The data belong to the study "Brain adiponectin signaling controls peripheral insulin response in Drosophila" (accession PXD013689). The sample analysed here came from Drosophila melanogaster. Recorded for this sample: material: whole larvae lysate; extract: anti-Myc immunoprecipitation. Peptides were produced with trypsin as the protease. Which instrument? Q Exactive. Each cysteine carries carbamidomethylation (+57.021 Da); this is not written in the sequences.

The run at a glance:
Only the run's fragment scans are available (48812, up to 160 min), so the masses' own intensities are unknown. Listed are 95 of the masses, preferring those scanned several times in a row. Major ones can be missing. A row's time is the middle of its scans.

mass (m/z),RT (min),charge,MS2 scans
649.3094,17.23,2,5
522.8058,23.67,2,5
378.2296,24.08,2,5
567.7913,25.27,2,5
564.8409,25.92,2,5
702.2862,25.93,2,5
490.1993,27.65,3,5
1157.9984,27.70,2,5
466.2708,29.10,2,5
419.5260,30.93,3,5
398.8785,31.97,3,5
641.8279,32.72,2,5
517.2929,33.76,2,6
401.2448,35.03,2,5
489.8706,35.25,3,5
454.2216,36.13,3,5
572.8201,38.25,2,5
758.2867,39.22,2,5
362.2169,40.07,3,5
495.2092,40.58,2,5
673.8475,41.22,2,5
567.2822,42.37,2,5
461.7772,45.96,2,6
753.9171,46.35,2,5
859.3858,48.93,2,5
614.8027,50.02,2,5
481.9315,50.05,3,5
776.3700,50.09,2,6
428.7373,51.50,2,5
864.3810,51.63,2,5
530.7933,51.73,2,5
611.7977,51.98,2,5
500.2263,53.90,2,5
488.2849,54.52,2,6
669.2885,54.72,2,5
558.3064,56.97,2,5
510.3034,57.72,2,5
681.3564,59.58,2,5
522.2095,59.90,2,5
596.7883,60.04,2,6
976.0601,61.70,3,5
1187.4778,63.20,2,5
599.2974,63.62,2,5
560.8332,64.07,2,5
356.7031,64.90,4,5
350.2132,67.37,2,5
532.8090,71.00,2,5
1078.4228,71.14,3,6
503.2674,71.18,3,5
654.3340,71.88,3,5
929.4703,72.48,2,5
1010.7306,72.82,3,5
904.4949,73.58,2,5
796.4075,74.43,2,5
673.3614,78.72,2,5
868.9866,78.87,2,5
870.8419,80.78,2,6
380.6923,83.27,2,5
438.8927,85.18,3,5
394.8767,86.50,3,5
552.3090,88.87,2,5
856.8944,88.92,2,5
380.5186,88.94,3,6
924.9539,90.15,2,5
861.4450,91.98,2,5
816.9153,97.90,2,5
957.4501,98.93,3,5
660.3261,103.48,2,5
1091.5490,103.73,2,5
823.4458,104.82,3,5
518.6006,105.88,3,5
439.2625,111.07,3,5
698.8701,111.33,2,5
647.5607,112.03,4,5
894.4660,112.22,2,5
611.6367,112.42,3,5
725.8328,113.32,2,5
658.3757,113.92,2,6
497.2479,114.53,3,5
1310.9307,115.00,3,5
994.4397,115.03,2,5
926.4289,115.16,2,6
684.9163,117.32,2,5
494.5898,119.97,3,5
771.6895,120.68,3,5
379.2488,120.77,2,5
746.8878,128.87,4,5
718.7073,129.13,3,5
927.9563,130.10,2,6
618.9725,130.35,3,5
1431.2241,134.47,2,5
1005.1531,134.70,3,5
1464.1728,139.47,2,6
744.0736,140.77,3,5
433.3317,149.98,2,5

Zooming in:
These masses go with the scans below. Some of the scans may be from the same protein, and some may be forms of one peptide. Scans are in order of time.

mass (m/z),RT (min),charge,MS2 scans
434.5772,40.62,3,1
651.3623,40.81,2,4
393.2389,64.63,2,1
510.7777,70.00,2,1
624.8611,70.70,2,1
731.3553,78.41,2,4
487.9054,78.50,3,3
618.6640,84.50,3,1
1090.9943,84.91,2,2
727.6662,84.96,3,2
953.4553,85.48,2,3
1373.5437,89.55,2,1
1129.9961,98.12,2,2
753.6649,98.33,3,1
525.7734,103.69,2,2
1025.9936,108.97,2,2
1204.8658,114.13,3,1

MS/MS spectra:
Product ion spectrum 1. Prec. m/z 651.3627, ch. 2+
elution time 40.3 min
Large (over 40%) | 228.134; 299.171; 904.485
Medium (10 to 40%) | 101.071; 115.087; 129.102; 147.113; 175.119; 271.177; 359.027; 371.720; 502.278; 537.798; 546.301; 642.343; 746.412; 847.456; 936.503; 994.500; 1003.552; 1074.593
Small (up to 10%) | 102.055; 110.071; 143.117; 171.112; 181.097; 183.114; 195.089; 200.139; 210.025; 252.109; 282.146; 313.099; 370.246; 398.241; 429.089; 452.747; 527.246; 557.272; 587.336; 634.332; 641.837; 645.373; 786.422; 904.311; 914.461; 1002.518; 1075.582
Putative peptide: GAVAVGTTVKNER
Confidence: 0.99
Source protein: LP12049p (Dmel\CG5506, Q9VVM2)
Interpreted peaks: [(175.119, "y1 +R"), (546.301, "y4 +KNE"), (645.373, "y5 +V"), (746.412, "y6 +T"), (847.456, "y7 +T"), (904.485, "y8 +G"), (452.747, "y8 2+"), (1003.552, "y9 +V"), (502.278, "y9 2+"), (1074.593, "y10 +A"), (537.798, "y10 2+"), (587.336, "y11 2+ +V"), (228.134, "b3 +GAV"), (299.171, "b4 +A"), (398.241, "b5 +V"), (101.071, "a2"), (200.139, "a3"), (271.177, "a4"), (370.246, "a5"), (143.117, "AV-CO internal"), (171.112, "AV internal"), (102.055, "immonium E")]

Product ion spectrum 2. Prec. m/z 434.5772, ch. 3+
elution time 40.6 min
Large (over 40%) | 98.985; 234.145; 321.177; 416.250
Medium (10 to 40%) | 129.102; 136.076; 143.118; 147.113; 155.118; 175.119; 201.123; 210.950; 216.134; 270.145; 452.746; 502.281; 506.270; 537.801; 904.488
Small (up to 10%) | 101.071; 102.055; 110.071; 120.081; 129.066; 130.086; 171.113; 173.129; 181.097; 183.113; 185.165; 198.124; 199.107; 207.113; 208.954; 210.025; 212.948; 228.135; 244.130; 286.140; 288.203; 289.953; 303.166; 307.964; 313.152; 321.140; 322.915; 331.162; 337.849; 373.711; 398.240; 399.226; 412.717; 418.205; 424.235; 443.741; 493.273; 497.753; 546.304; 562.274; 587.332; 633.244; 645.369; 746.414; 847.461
The same neutral mass as scan 1, in a different charge state and at about the same time. The peaks in common include that scan's y5, y6, y7, y8, y8 2+, y9 2+, y10 2+ and y11 2+.
Putative peptide: GAVAVGTTVKNER
Confidence: 0.99
Source protein: LP12049p (Dmel\CG5506, Q9VVM2)
Interpreted peaks: [(175.119, "y1 +R"), (418.205, "y3 +NE"), (546.304, "y4 +K"), (645.369, "y5 +V"), (746.414, "y6 +T"), (373.711, "y6 2+"), (847.461, "y7 +T"), (424.235, "y7 2+"), (904.488, "y8 +G"), (452.746, "y8 2+"), (502.281, "y9 2+ +V"), (537.801, "y10 2+ +A"), (587.332, "y11 2+ +V"), (129.066, "b2 +GA"), (228.135, "b3 +V"), (398.240, "b5 +AV"), (443.741, "y8-H2O 2+"), (493.273, "y9-H2O 2+"), (101.071, "a2"), (102.055, "immonium E")]

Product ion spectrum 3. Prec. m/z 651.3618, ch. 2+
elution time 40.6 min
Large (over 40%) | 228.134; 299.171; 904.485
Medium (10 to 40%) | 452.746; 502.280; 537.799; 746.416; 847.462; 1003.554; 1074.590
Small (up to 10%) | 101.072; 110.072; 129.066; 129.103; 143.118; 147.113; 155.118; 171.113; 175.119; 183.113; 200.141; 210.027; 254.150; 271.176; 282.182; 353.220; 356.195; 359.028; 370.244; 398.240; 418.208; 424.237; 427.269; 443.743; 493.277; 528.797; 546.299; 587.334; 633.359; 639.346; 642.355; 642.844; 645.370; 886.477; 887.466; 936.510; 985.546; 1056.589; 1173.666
The same neutral mass as scan 2, in a different charge state and at about the same time. Recurring here: that scan's y6, y7, y7 2+, y8, y8 2+, y9 2+, y10 2+ and y11 2+.
Putative peptide: GAVAVGTTVKNER
Confidence: 0.99
Source protein: LP12049p (Dmel\CG5506, Q9VVM2)
Interpreted peaks: [(175.119, "y1 +R"), (418.208, "y3 +NE"), (546.299, "y4 +K"), (645.370, "y5 +V"), (746.416, "y6 +T"), (847.462, "y7 +T"), (424.237, "y7 2+"), (904.485, "y8 +G"), (452.746, "y8 2+"), (1003.554, "y9 +V"), (502.280, "y9 2+"), (1074.590, "y10 +A"), (537.799, "y10 2+"), (1173.666, "y11 +V"), (587.334, "y11 2+"), (129.066, "b2 +GA"), (228.134, "b3 +V"), (299.171, "b4 +A"), (398.240, "b5 +V"), (886.477, "y8-H2O"), (887.466, "y8-NH3"), (443.743, "y8-H2O 2+"), (985.546, "y9-H2O"), (493.277, "y9-H2O 2+"), (1056.589, "y10-H2O"), (528.797, "y10-H2O 2+"), (639.346, "b8-H2O"), (101.072, "a2"), (200.141, "a3"), (271.176, "a4"), (370.244, "a5"), (642.355, "precursor-H2O 2+"), (642.844, "precursor-NH3 2+"), (143.118, "AV-CO internal"), (171.113, "AV internal")]

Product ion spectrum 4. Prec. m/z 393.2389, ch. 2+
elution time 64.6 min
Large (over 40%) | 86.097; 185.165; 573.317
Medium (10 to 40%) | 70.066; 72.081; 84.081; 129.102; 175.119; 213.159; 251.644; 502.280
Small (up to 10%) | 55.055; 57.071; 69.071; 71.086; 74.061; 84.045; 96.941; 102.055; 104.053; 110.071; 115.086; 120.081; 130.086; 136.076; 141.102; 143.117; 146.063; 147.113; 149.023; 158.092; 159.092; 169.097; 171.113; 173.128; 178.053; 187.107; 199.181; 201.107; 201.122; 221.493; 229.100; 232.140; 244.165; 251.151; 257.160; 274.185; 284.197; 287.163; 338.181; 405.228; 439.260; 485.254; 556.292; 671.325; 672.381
Putative peptide: LVAPMVR
Confidence: 0.99
Source protein: NADH-ubiquinone oxidoreductase 75 kDa subunit, mitochondrial (ND-75, Q94511)
Interpreted peaks: [(175.119, "y1 +R"), (274.185, "y2 +V"), (405.228, "y3 +M"), (502.280, "y4 +P"), (251.644, "y4 2+"), (573.317, "y5 +A"), (287.163, "y5 2+"), (672.381, "y6 +V"), (213.159, "b2 +LV"), (284.197, "b3 +A"), (158.092, "y1-NH3"), (257.160, "y2-NH3"), (485.254, "y4-NH3"), (556.292, "y5-NH3"), (185.165, "a2"), (141.102, "AP-CO internal"), (143.117, "VA-CO internal"), (169.097, "AP internal"), (171.113, "VA internal"), (201.107, "PM-CO internal"), (229.100, "PM internal"), (70.066, "immonium P"), (72.081, "immonium V"), (86.097, "immonium L/I"), (104.053, "immonium M")]

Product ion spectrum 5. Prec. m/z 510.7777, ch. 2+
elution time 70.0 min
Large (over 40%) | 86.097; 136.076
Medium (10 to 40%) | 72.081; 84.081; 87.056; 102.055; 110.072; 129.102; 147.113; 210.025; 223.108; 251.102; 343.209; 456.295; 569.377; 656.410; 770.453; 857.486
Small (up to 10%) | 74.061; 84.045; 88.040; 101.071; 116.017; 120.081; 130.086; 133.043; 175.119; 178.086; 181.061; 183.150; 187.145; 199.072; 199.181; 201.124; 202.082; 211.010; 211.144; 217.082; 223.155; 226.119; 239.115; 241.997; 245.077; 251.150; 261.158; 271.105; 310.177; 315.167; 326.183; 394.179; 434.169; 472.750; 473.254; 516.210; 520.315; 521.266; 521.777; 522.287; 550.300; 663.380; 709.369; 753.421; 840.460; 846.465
Putative peptide: YSNSILPAR
Confidence: 0.99
Source protein: LP12049p (Dmel\CG5506, Q9VVM2)
Interpreted peaks: [(175.119, "y1 +R"), (343.209, "y3 +PA"), (456.295, "y4 +L"), (569.377, "y5 +I"), (656.410, "y6 +S"), (770.453, "y7 +N"), (857.486, "y8 +S"), (251.102, "b2 +YS"), (326.183, "y3-NH3"), (753.421, "y7-NH3"), (840.460, "y8-NH3"), (434.169, "b4-H2O"), (223.108, "a2"), (183.150, "LP-CO internal"), (201.124, "SI internal"), (202.082, "SN internal"), (211.144, "LP internal"), (315.167, "NSI internal"), (86.097, "immonium L/I"), (87.056, "immonium N"), (136.076, "immonium Y")]

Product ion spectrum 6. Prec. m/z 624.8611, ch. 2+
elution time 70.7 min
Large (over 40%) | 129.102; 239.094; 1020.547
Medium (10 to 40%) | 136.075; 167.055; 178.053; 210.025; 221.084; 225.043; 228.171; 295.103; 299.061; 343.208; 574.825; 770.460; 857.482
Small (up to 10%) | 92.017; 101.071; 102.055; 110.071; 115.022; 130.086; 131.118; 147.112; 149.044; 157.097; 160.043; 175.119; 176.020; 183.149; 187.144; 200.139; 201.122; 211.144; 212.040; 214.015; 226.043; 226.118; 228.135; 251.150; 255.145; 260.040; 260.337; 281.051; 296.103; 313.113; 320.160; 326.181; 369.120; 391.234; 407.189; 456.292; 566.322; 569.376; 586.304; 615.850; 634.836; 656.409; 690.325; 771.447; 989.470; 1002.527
Putative peptide: VKYSNSILPAR picked at isotope +1
Confidence: 0.99
Source protein: LP12049p (Dmel\CG5506, Q9VVM2)
Interpreted peaks: [(175.119, "y1 +R"), (343.208, "y3 +PA"), (456.292, "y4 +L"), (569.376, "y5 +I"), (656.409, "y6 +S"), (857.482, "y8 +SN"), (1020.547, "y9 +Y"), (574.825, "y10 2+ +K"), (228.171, "b2 +VK"), (391.234, "b3 +Y"), (326.181, "y3-NH3"), (1002.527, "y9-H2O"), (211.144, "b2-NH3"), (615.850, "precursor-NH3 2+"), (136.075, "immonium Y")]

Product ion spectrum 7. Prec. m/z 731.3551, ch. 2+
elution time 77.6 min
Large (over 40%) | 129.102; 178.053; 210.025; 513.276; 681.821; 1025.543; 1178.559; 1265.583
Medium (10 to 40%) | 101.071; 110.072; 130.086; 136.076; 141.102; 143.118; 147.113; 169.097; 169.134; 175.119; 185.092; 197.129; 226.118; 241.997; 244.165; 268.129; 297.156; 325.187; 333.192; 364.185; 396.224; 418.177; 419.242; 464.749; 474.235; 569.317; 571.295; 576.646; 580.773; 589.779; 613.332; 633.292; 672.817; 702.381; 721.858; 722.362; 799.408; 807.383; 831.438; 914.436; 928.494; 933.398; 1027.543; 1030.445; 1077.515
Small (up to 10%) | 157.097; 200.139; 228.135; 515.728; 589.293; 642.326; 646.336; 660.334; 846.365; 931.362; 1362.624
Putative peptide: VPSTYDTEHVWK
Confidence: 0.99
Source protein: LP12049p (Dmel\CG5506, Q9VVM2)
Interpreted peaks: [(147.113, "y1 +K"), (333.192, "y2 +W"), (569.317, "y4 +HV"), (799.408, "y6 +TE"), (914.436, "y7 +D"), (1077.515, "y8 +Y"), (1178.559, "y9 +T"), (589.779, "y9 2+"), (1265.583, "y10 +S"), (633.292, "y10 2+"), (1362.624, "y11 +P"), (681.821, "y11 2+"), (197.129, "b2 +VP"), (1030.445, "b9"), (515.728, "b9 2+"), (129.102, "y1-H2O"), (130.086, "y1-NH3"), (580.773, "y9-H2O 2+"), (672.817, "y11-H2O 2+"), (169.134, "a2"), (110.072, "immonium H"), (136.076, "immonium Y")]

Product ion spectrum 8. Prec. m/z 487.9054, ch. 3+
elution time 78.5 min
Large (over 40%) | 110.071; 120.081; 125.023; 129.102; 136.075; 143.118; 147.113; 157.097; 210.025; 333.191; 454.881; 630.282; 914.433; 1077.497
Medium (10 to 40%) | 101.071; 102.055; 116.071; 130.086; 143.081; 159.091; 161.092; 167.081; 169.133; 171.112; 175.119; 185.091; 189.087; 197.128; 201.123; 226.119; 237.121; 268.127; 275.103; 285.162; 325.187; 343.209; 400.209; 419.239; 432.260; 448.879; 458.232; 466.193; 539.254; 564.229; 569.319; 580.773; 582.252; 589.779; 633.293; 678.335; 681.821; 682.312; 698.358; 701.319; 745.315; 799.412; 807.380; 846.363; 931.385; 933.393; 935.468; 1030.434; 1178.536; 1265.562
Same neutral mass as scan 7, in a different charge state. Recurring here: that scan's y6, y7, y8, y9, y9 2+, y10, y10 2+ and y11 2+.
Putative peptide: VPSTYDTEHVWK
Confidence: 0.99
Source protein: LP12049p (Dmel\CG5506, Q9VVM2)
Interpreted peaks: [(147.113, "y1 +K"), (333.191, "y2 +W"), (432.260, "y3 +V"), (569.319, "y4 +H"), (285.162, "y4 2+"), (698.358, "y5 +E"), (799.412, "y6 +T"), (400.209, "y6 2+"), (914.433, "y7 +D"), (1077.497, "y8 +Y"), (539.254, "y8 2+"), (1178.536, "y9 +T"), (589.779, "y9 2+"), (1265.562, "y10 +S"), (633.293, "y10 2+"), (681.821, "y11 2+ +P"), (454.881, "y11 3+"), (197.128, "b2 +VP"), (1030.434, "b9"), (129.102, "y1-H2O"), (130.086, "y1-NH3"), (580.773, "y9-H2O 2+"), (169.133, "a2"), (157.097, "PS-CO internal"), (161.092, "ST-CO internal"), (167.081, "PS-H2O internal"), (185.091, "PS internal"), (189.087, "ST internal"), (564.229, "PSTYD internal"), (102.055, "immonium E"), (110.071, "immonium H"), (136.075, "immonium Y"), (159.091, "immonium W")]

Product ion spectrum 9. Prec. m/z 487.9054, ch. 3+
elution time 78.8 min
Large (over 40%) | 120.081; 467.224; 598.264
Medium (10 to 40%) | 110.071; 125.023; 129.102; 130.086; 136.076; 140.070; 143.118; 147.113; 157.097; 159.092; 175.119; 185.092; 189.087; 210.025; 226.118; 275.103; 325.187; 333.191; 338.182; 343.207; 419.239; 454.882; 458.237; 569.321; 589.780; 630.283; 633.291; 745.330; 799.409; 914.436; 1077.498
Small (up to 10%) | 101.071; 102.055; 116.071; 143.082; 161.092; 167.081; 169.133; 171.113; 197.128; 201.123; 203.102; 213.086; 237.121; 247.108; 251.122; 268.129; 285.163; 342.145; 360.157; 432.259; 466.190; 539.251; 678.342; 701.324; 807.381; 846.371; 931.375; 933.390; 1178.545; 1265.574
The same precursor as scan 8 and at about the same time. The peaks in common include that scan's y7, y8, y8 2+, y9, y9 2+, y10, y10 2+ and y11 3+.
Putative peptide: VPSTYDTEHVWK
Confidence: 0.99
Source protein: LP12049p (Dmel\CG5506, Q9VVM2)
Interpreted peaks: [(147.113, "y1 +K"), (333.191, "y2 +W"), (432.259, "y3 +V"), (569.321, "y4 +H"), (285.163, "y4 2+"), (799.409, "y6 +TE"), (914.436, "y7 +D"), (1077.498, "y8 +Y"), (539.251, "y8 2+"), (1178.545, "y9 +T"), (589.780, "y9 2+"), (1265.574, "y10 +S"), (633.291, "y10 2+"), (454.882, "y11 3+ +P"), (197.128, "b2 +VP"), (129.102, "y1-H2O"), (130.086, "y1-NH3"), (169.133, "a2"), (467.224, "TEHV internal"), (102.055, "immonium E"), (110.071, "immonium H"), (136.076, "immonium Y"), (159.092, "immonium W")]

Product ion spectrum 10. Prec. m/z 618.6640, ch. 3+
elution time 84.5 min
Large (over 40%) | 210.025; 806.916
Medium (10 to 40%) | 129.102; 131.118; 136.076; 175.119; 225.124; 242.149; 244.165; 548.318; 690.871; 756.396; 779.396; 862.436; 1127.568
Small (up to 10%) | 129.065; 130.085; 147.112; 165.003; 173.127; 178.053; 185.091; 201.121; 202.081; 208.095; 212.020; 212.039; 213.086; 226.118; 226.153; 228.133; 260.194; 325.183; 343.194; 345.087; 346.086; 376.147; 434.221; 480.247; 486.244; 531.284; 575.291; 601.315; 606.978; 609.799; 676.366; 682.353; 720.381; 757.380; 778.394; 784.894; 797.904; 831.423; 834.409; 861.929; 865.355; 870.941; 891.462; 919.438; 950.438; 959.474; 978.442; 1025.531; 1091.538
Putative peptide: LQTMPRPAPGEQPLYR
Confidence: 0.99
Source protein: Congested-like trachea protein (colt, Q9VQG4)
Interpreted peaks: [(175.119, "y1 +R"), (548.318, "y4 +PLY"), (676.366, "y5 +Q"), (862.436, "y7 +GE"), (480.247, "y8 2+ +P"), (1127.568, "y10 +PA"), (690.871, "y12 2+ +PR"), (756.396, "y13 2+ +M"), (806.916, "y14 2+ +T"), (870.941, "y15 2+ +Q"), (242.149, "b2 +LQ"), (343.194, "b3 +T"), (531.284, "y4-NH3"), (682.353, "y12-NH3 2+"), (797.904, "y14-H2O 2+"), (861.929, "y15-H2O 2+"), (225.124, "b2-NH3"), (325.183, "b3-H2O"), (831.423, "b15-H2O 2+"), (226.118, "QP internal"), (486.244, "TMPR internal"), (136.076, "immonium Y")]

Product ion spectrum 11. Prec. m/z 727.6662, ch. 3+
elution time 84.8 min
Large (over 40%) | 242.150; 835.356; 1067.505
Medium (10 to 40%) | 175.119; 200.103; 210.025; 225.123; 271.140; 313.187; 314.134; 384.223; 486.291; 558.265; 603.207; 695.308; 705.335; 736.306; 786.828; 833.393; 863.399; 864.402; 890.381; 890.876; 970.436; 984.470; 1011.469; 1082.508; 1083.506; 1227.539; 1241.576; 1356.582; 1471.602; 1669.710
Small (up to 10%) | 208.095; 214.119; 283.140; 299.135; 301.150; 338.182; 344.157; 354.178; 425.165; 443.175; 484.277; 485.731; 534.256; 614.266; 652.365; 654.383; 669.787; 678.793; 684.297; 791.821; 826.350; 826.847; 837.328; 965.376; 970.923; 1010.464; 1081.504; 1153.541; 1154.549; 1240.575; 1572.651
Putative peptide: LQAAQPTDECPHQFGYYR
Confidence: 0.99
Source protein: Isoform A of Protein obstructor-E (obst-E, Q9VMM6-2)
Interpreted peaks: [(175.119, "y1 +R"), (338.182, "y2 +Y"), (558.265, "y4 +GY"), (705.335, "y5 +F"), (833.393, "y6 +Q"), (485.731, "y7 2+ +H"), (1067.505, "y8 +P"), (534.256, "y8 2+"), (1227.539, "y9 +C"), (614.266, "y9 2+"), (1356.582, "y10 +E"), (678.793, "y10 2+"), (1471.602, "y11 +D"), (736.306, "y11 2+"), (1572.651, "y12 +T"), (786.828, "y12 2+"), (1669.710, "y13 +P"), (835.356, "y13 2+"), (242.150, "b2 +LQ"), (313.187, "b3 +A"), (384.223, "b4 +A"), (669.787, "y10-H2O 2+"), (826.350, "y13-H2O 2+"), (826.847, "y13-NH3 2+"), (890.381, "y14-H2O 2+"), (890.876, "y14-NH3 2+"), (225.123, "b2-NH3"), (200.103, "QA internal"), (271.140, "QAA internal"), (314.134, "PTD internal"), (443.175, "PTDE internal"), (603.207, "PTDEC internal")]

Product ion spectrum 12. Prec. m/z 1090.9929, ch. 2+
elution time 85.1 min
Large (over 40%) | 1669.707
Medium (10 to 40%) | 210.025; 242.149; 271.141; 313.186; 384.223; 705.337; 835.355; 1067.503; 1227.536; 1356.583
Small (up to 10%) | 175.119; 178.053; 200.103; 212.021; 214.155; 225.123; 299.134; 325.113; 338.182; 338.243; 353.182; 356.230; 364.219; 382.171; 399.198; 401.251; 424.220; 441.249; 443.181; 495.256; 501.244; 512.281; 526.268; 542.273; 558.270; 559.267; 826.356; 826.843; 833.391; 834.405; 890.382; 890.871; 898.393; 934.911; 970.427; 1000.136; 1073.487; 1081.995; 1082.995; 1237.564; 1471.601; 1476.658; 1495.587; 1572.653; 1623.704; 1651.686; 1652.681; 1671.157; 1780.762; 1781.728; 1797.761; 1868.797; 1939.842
The same neutral mass as scan 11, at another charge and at about the same time. Shared peaks include scan 11's y6, y8, y9, y10, y11, y12, y13 and y13 2+.
Putative peptide: LQAAQPTDECPHQFGYYR
Confidence: 0.99
Source protein: Isoform A of Protein obstructor-E (obst-E, Q9VMM6-2)
Interpreted peaks: [(175.119, "y1 +R"), (338.182, "y2 +Y"), (501.244, "y3 +Y"), (558.270, "y4 +G"), (705.337, "y5 +F"), (833.391, "y6 +Q"), (1067.503, "y8 +PH"), (1227.536, "y9 +C"), (1356.583, "y10 +E"), (1471.601, "y11 +D"), (1572.653, "y12 +T"), (1669.707, "y13 +P"), (835.355, "y13 2+"), (1797.761, "y14 +Q"), (1868.797, "y15 +A"), (934.911, "y15 2+"), (1939.842, "y16 +A"), (970.427, "y16 2+"), (242.149, "b2 +LQ"), (313.186, "b3 +A"), (384.223, "b4 +A"), (512.281, "b5 +Q"), (1476.658, "b13"), (1623.704, "b14 +F"), (1651.686, "y13-H2O"), (1652.681, "y13-NH3"), (826.356, "y13-H2O 2+"), (826.843, "y13-NH3 2+"), (890.382, "y14-H2O 2+"), (890.871, "y14-NH3 2+"), (225.123, "b2-NH3"), (495.256, "b5-NH3"), (214.155, "a2"), (356.230, "a4"), (1081.995, "precursor-H2O 2+"), (200.103, "QA internal"), (271.141, "QAA internal"), (399.198, "QAAQ internal")]

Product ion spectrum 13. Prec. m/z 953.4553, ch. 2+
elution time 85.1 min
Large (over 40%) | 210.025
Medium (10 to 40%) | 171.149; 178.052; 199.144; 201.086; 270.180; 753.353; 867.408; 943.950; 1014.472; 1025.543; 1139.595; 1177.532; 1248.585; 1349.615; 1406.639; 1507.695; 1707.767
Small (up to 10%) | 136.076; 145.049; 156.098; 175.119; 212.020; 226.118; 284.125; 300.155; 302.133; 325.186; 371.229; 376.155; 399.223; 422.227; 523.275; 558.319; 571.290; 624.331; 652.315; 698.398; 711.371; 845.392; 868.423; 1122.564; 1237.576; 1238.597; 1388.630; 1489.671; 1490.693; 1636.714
Putative peptide: VVAETGTAYFNTETTSSK
Confidence: 0.99
Source protein: LP12049p (Dmel\CG5506, Q9VVM2)
Interpreted peaks: [(422.227, "y4"), (523.275, "y5 +T"), (652.315, "y6 +E"), (753.353, "y7 +T"), (867.408, "y8 +N"), (1014.472, "y9 +F"), (1177.532, "y10 +Y"), (1248.585, "y11 +A"), (1349.615, "y12 +T"), (1406.639, "y13 +G"), (1507.695, "y14 +T"), (1636.714, "y15 +E"), (1707.767, "y16 +A"), (199.144, "b2 +VV"), (270.180, "b3 +A"), (399.223, "b4 +E"), (1388.630, "y13-H2O"), (1489.671, "y14-H2O"), (1490.693, "y14-NH3"), (845.392, "y16-H2O 2+"), (711.371, "b8-H2O"), (1237.576, "b12-NH3"), (171.149, "a2"), (371.229, "a4"), (201.086, "AE internal"), (284.125, "AET-H2O internal"), (300.155, "VAE internal"), (302.133, "AET internal"), (136.076, "immonium Y")]

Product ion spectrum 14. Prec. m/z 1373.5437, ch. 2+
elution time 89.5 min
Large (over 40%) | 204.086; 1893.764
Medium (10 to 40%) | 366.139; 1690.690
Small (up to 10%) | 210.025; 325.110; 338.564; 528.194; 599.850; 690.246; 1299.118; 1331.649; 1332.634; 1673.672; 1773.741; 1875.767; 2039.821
Putative peptide: no peptide assigned

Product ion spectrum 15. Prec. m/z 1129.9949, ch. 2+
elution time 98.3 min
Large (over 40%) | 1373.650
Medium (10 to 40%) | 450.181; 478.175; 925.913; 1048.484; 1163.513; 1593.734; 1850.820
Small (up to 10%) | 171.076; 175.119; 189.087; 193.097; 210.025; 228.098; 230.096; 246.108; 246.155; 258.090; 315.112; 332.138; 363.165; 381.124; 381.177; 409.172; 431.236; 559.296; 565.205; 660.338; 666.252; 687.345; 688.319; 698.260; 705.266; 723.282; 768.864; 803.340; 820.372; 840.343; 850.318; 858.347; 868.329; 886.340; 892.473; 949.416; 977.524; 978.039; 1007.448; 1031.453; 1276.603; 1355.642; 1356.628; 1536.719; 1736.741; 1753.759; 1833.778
Putative peptide: STGYPCGYPIDVECTQGQAR
Confidence: 0.99
Source protein: Isoform A of Protein obstructor-E (obst-E, Q9VMM6-2)
Interpreted peaks: [(175.119, "y1 +R"), (246.155, "y2 +A"), (431.236, "y4 +GQ"), (559.296, "y5 +Q"), (660.338, "y6 +T"), (820.372, "y7 +C"), (949.416, "y8 +E"), (1048.484, "y9 +V"), (1163.513, "y10 +D"), (1276.603, "y11 +I"), (1373.650, "y12 +P"), (1536.719, "y13 +Y"), (768.864, "y13 2+"), (1593.734, "y14 +G"), (1753.759, "y15 +C"), (1850.820, "y16 +P"), (925.913, "y16 2+"), (1007.448, "y17 2+ +Y"), (189.087, "b2 +ST"), (246.108, "b3 +G"), (409.172, "b4 +Y"), (666.252, "b6 +PC"), (723.282, "b7 +G"), (886.340, "b8 +Y"), (803.340, "y7-NH3"), (1031.453, "y9-NH3"), (1355.642, "y12-H2O"), (1356.628, "y12-NH3"), (1736.741, "y15-NH3"), (1833.778, "y16-NH3"), (171.076, "b2-H2O"), (228.098, "b3-H2O"), (705.266, "b7-H2O"), (868.329, "b8-H2O"), (381.177, "a4"), (858.347, "a8"), (230.096, "PC-CO internal"), (258.090, "PC internal"), (315.112, "PCG internal"), (381.124, "CGY internal"), (478.175, "GYPC internal")]

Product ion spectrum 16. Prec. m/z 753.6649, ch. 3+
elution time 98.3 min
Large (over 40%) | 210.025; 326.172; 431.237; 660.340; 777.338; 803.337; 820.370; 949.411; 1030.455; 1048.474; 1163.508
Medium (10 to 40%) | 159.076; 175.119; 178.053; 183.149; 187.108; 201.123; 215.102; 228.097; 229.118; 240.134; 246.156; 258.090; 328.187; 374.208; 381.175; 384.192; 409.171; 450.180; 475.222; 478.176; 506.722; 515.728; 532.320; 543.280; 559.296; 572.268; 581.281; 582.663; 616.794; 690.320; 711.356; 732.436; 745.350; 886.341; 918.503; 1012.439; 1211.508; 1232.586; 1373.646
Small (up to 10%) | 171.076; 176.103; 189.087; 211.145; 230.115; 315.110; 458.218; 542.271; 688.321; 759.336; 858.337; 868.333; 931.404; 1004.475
Same neutral mass as scan 15, at another charge and at about the same time. Shared peaks include that scan's y4, y5, y6, y7, y8, y9, y10 and y12.
Putative peptide: STGYPCGYPIDVECTQGQAR
Confidence: 0.99
Source protein: Isoform A of Protein obstructor-E (obst-E, Q9VMM6-2)
Interpreted peaks: [(175.119, "y1 +R"), (246.156, "y2 +A"), (431.237, "y4 +GQ"), (559.296, "y5 +Q"), (660.340, "y6 +T"), (820.370, "y7 +C"), (949.411, "y8 +E"), (1048.474, "y9 +V"), (1163.508, "y10 +D"), (1373.646, "y12 +PI"), (189.087, "b2 +ST"), (409.171, "b4 +GY"), (886.341, "b8"), (1211.508, "b11 +PID"), (542.271, "y5-NH3"), (803.337, "y7-NH3"), (931.404, "y8-H2O"), (171.076, "b2-H2O"), (228.097, "b3-H2O"), (868.333, "b8-H2O"), (381.175, "a4"), (858.337, "a8"), (159.076, "TG internal"), (183.149, "PI-CO internal"), (187.108, "DV-CO internal"), (201.123, "ID-CO internal"), (211.145, "PI internal"), (215.102, "DV internal"), (229.118, "ID internal"), (230.115, "TQ internal"), (258.090, "PC internal"), (315.110, "PCG internal"), (326.172, "PID internal"), (328.187, "IDV internal"), (374.208, "YPI internal"), (478.176, "GYPC internal")]

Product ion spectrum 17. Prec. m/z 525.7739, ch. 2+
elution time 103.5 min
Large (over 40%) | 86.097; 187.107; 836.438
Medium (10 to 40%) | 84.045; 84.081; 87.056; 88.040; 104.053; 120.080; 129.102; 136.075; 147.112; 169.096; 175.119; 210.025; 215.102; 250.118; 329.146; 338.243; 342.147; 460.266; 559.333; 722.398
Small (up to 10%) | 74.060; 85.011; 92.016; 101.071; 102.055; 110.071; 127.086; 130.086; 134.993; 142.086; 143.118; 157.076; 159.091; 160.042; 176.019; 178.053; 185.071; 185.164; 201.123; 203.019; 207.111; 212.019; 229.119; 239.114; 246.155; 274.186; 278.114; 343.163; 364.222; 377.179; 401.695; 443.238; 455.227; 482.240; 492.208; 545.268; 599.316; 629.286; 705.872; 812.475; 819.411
Putative peptide: DVNYVWVR
Confidence: 0.99
Source protein: LP12049p (Dmel\CG5506, Q9VVM2)
Interpreted peaks: [(175.119, "y1 +R"), (274.186, "y2 +V"), (460.266, "y3 +W"), (559.333, "y4 +V"), (722.398, "y5 +Y"), (836.438, "y6 +N"), (215.102, "b2 +DV"), (329.146, "b3 +N"), (492.208, "b4 +Y"), (443.238, "y3-NH3"), (819.411, "y6-NH3"), (88.040, "a1"), (187.107, "a2"), (250.118, "NY-CO internal"), (278.114, "NY internal"), (377.179, "VNY internal"), (87.056, "immonium N"), (136.075, "immonium Y"), (159.091, "immonium W")]

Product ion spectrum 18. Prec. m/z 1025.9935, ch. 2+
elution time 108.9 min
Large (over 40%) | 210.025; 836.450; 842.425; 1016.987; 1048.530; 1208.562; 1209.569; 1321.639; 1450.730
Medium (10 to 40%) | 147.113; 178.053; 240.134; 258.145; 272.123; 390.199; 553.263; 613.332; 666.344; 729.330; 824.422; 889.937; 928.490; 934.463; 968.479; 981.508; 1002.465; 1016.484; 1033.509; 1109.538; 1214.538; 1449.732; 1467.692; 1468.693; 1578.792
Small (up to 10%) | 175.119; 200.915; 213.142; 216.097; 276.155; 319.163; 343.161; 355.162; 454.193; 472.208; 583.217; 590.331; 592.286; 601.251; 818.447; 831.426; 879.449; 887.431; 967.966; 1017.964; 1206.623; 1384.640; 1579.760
Putative peptide: N[+0.9840]GVAEEKLCPDGLLYNEK picked at isotope +1
Confidence: 0.90
Source protein: Isoform A of Protein obstructor-E (obst-E, Q9VMM6-2)
Interpreted peaks: [(147.113, "y1 +K"), (276.155, "y2 +E"), (390.199, "y3 +N"), (553.263, "y4 +Y"), (666.344, "y5 +L"), (836.450, "y7 +GL"), (1048.530, "y9 +PD"), (1208.562, "y10 +C"), (1321.639, "y11 +L"), (1449.732, "y12 +K"), (1578.792, "y13 +E"), (889.937, "y15 2+ +AE"), (967.966, "y17 2+ +GV"), (272.123, "b3 +N[+0.9840]GV"), (343.161, "b4 +A"), (472.208, "b5 +E"), (601.251, "b6 +E"), (729.330, "b7 +K"), (842.425, "b8 +L"), (1002.465, "b9 +C"), (1214.538, "b11 +PD"), (1384.640, "b13 +GL"), (258.145, "y2-H2O"), (818.447, "y7-H2O"), (934.463, "y8-NH3"), (454.193, "b5-H2O"), (824.422, "b8-H2O"), (1016.484, "precursor-H2O 2+"), (1016.987, "precursor-NH3 2+"), (1209.569, "y10 isotope"), (1450.730, "y12 isotope")]

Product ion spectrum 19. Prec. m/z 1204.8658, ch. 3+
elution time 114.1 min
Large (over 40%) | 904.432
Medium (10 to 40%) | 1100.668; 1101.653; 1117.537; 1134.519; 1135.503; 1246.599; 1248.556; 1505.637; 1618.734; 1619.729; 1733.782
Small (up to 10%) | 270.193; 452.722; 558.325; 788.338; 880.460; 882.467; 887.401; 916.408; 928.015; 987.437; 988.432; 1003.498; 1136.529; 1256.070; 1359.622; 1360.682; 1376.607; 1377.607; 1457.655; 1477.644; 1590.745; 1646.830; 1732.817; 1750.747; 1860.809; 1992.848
Putative peptide: RIGCGEDQAFNQELNQCDDIENVPNCSSAIR picked at isotope +3
Confidence: 0.65
Could also be: RIGCGEDQAFNQELN[+0.9840]QCDDIENVPNCSSAIR picked at isotope +2, 0.20; none of these, 0.15
Source protein: Isoform A of Protein obstructor-E (obst-E, Q9VMM6-2)
Interpreted peaks, taking the likeliest candidate: [(904.432, "y8"), (452.722, "y8 2+"), (1003.498, "y9 +V"), (1117.537, "y10 +N"), (1246.599, "y11 +E"), (270.193, "b2 +RI"), (788.338, "b7"), (916.408, "b8 +Q"), (987.437, "b9 +A"), (1134.519, "b10 +F"), (1248.556, "b11 +N"), (1376.607, "b12 +Q"), (1505.637, "b13 +E"), (1618.734, "b14 +L"), (1860.809, "b16 +NQ"), (887.401, "y8-NH3"), (1457.655, "y13-NH3"), (1590.745, "a14"), (1377.607, "b12 isotope"), (1619.729, "b14 isotope")]

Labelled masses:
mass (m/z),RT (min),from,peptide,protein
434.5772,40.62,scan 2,GAVAVGTTVKNER,LP12049p (Q9VVM2)
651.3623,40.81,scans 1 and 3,GAVAVGTTVKNER,LP12049p (Q9VVM2)
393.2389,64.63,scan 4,LVAPMVR,ND-75
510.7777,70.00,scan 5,YSNSILPAR,LP12049p (Q9VVM2)
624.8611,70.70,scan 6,VKYSNSILPAR picked at isotope +1,LP12049p (Q9VVM2)
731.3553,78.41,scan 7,VPSTYDTEHVWK,LP12049p (Q9VVM2)
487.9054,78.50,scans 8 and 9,VPSTYDTEHVWK,LP12049p (Q9VVM2)
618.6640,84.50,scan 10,LQTMPRPAPGEQPLYR,colt
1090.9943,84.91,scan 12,LQAAQPTDECPHQFGYYR,obst-E
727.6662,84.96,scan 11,LQAAQPTDECPHQFGYYR,obst-E
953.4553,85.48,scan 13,VVAETGTAYFNTETTSSK,LP12049p (Q9VVM2)
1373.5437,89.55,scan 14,unassigned,-
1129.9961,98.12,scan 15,STGYPCGYPIDVECTQGQAR,obst-E
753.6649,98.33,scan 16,STGYPCGYPIDVECTQGQAR,obst-E
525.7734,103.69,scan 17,DVNYVWVR,LP12049p (Q9VVM2)
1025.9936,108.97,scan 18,N[+0.9840]GVAEEKLCPDGLLYNEK picked at isotope +1,obst-E
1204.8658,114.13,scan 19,RIGCGEDQAFNQELNQCDDIENVPNCSSAIR picked at isotope +3 (uncertain),obst-E

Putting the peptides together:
- Scans 1, 2, 3, 5, 6, 7, 8, 9, 13 and 17: 6 peptides of LP12049p (Dmel\CG5506, Q9VVM2). These scans cover residues 18-29, 58-86, 98-105 and 114-126 of its 180 residues.
- Scans 11, 12, 15, 16, 18 and 19: 4 peptides of Isoform A of Protein obstructor-E (obst-E, Q9VMM6-2). These scans cover residues 47-102 and 196-226 of its 242 residues.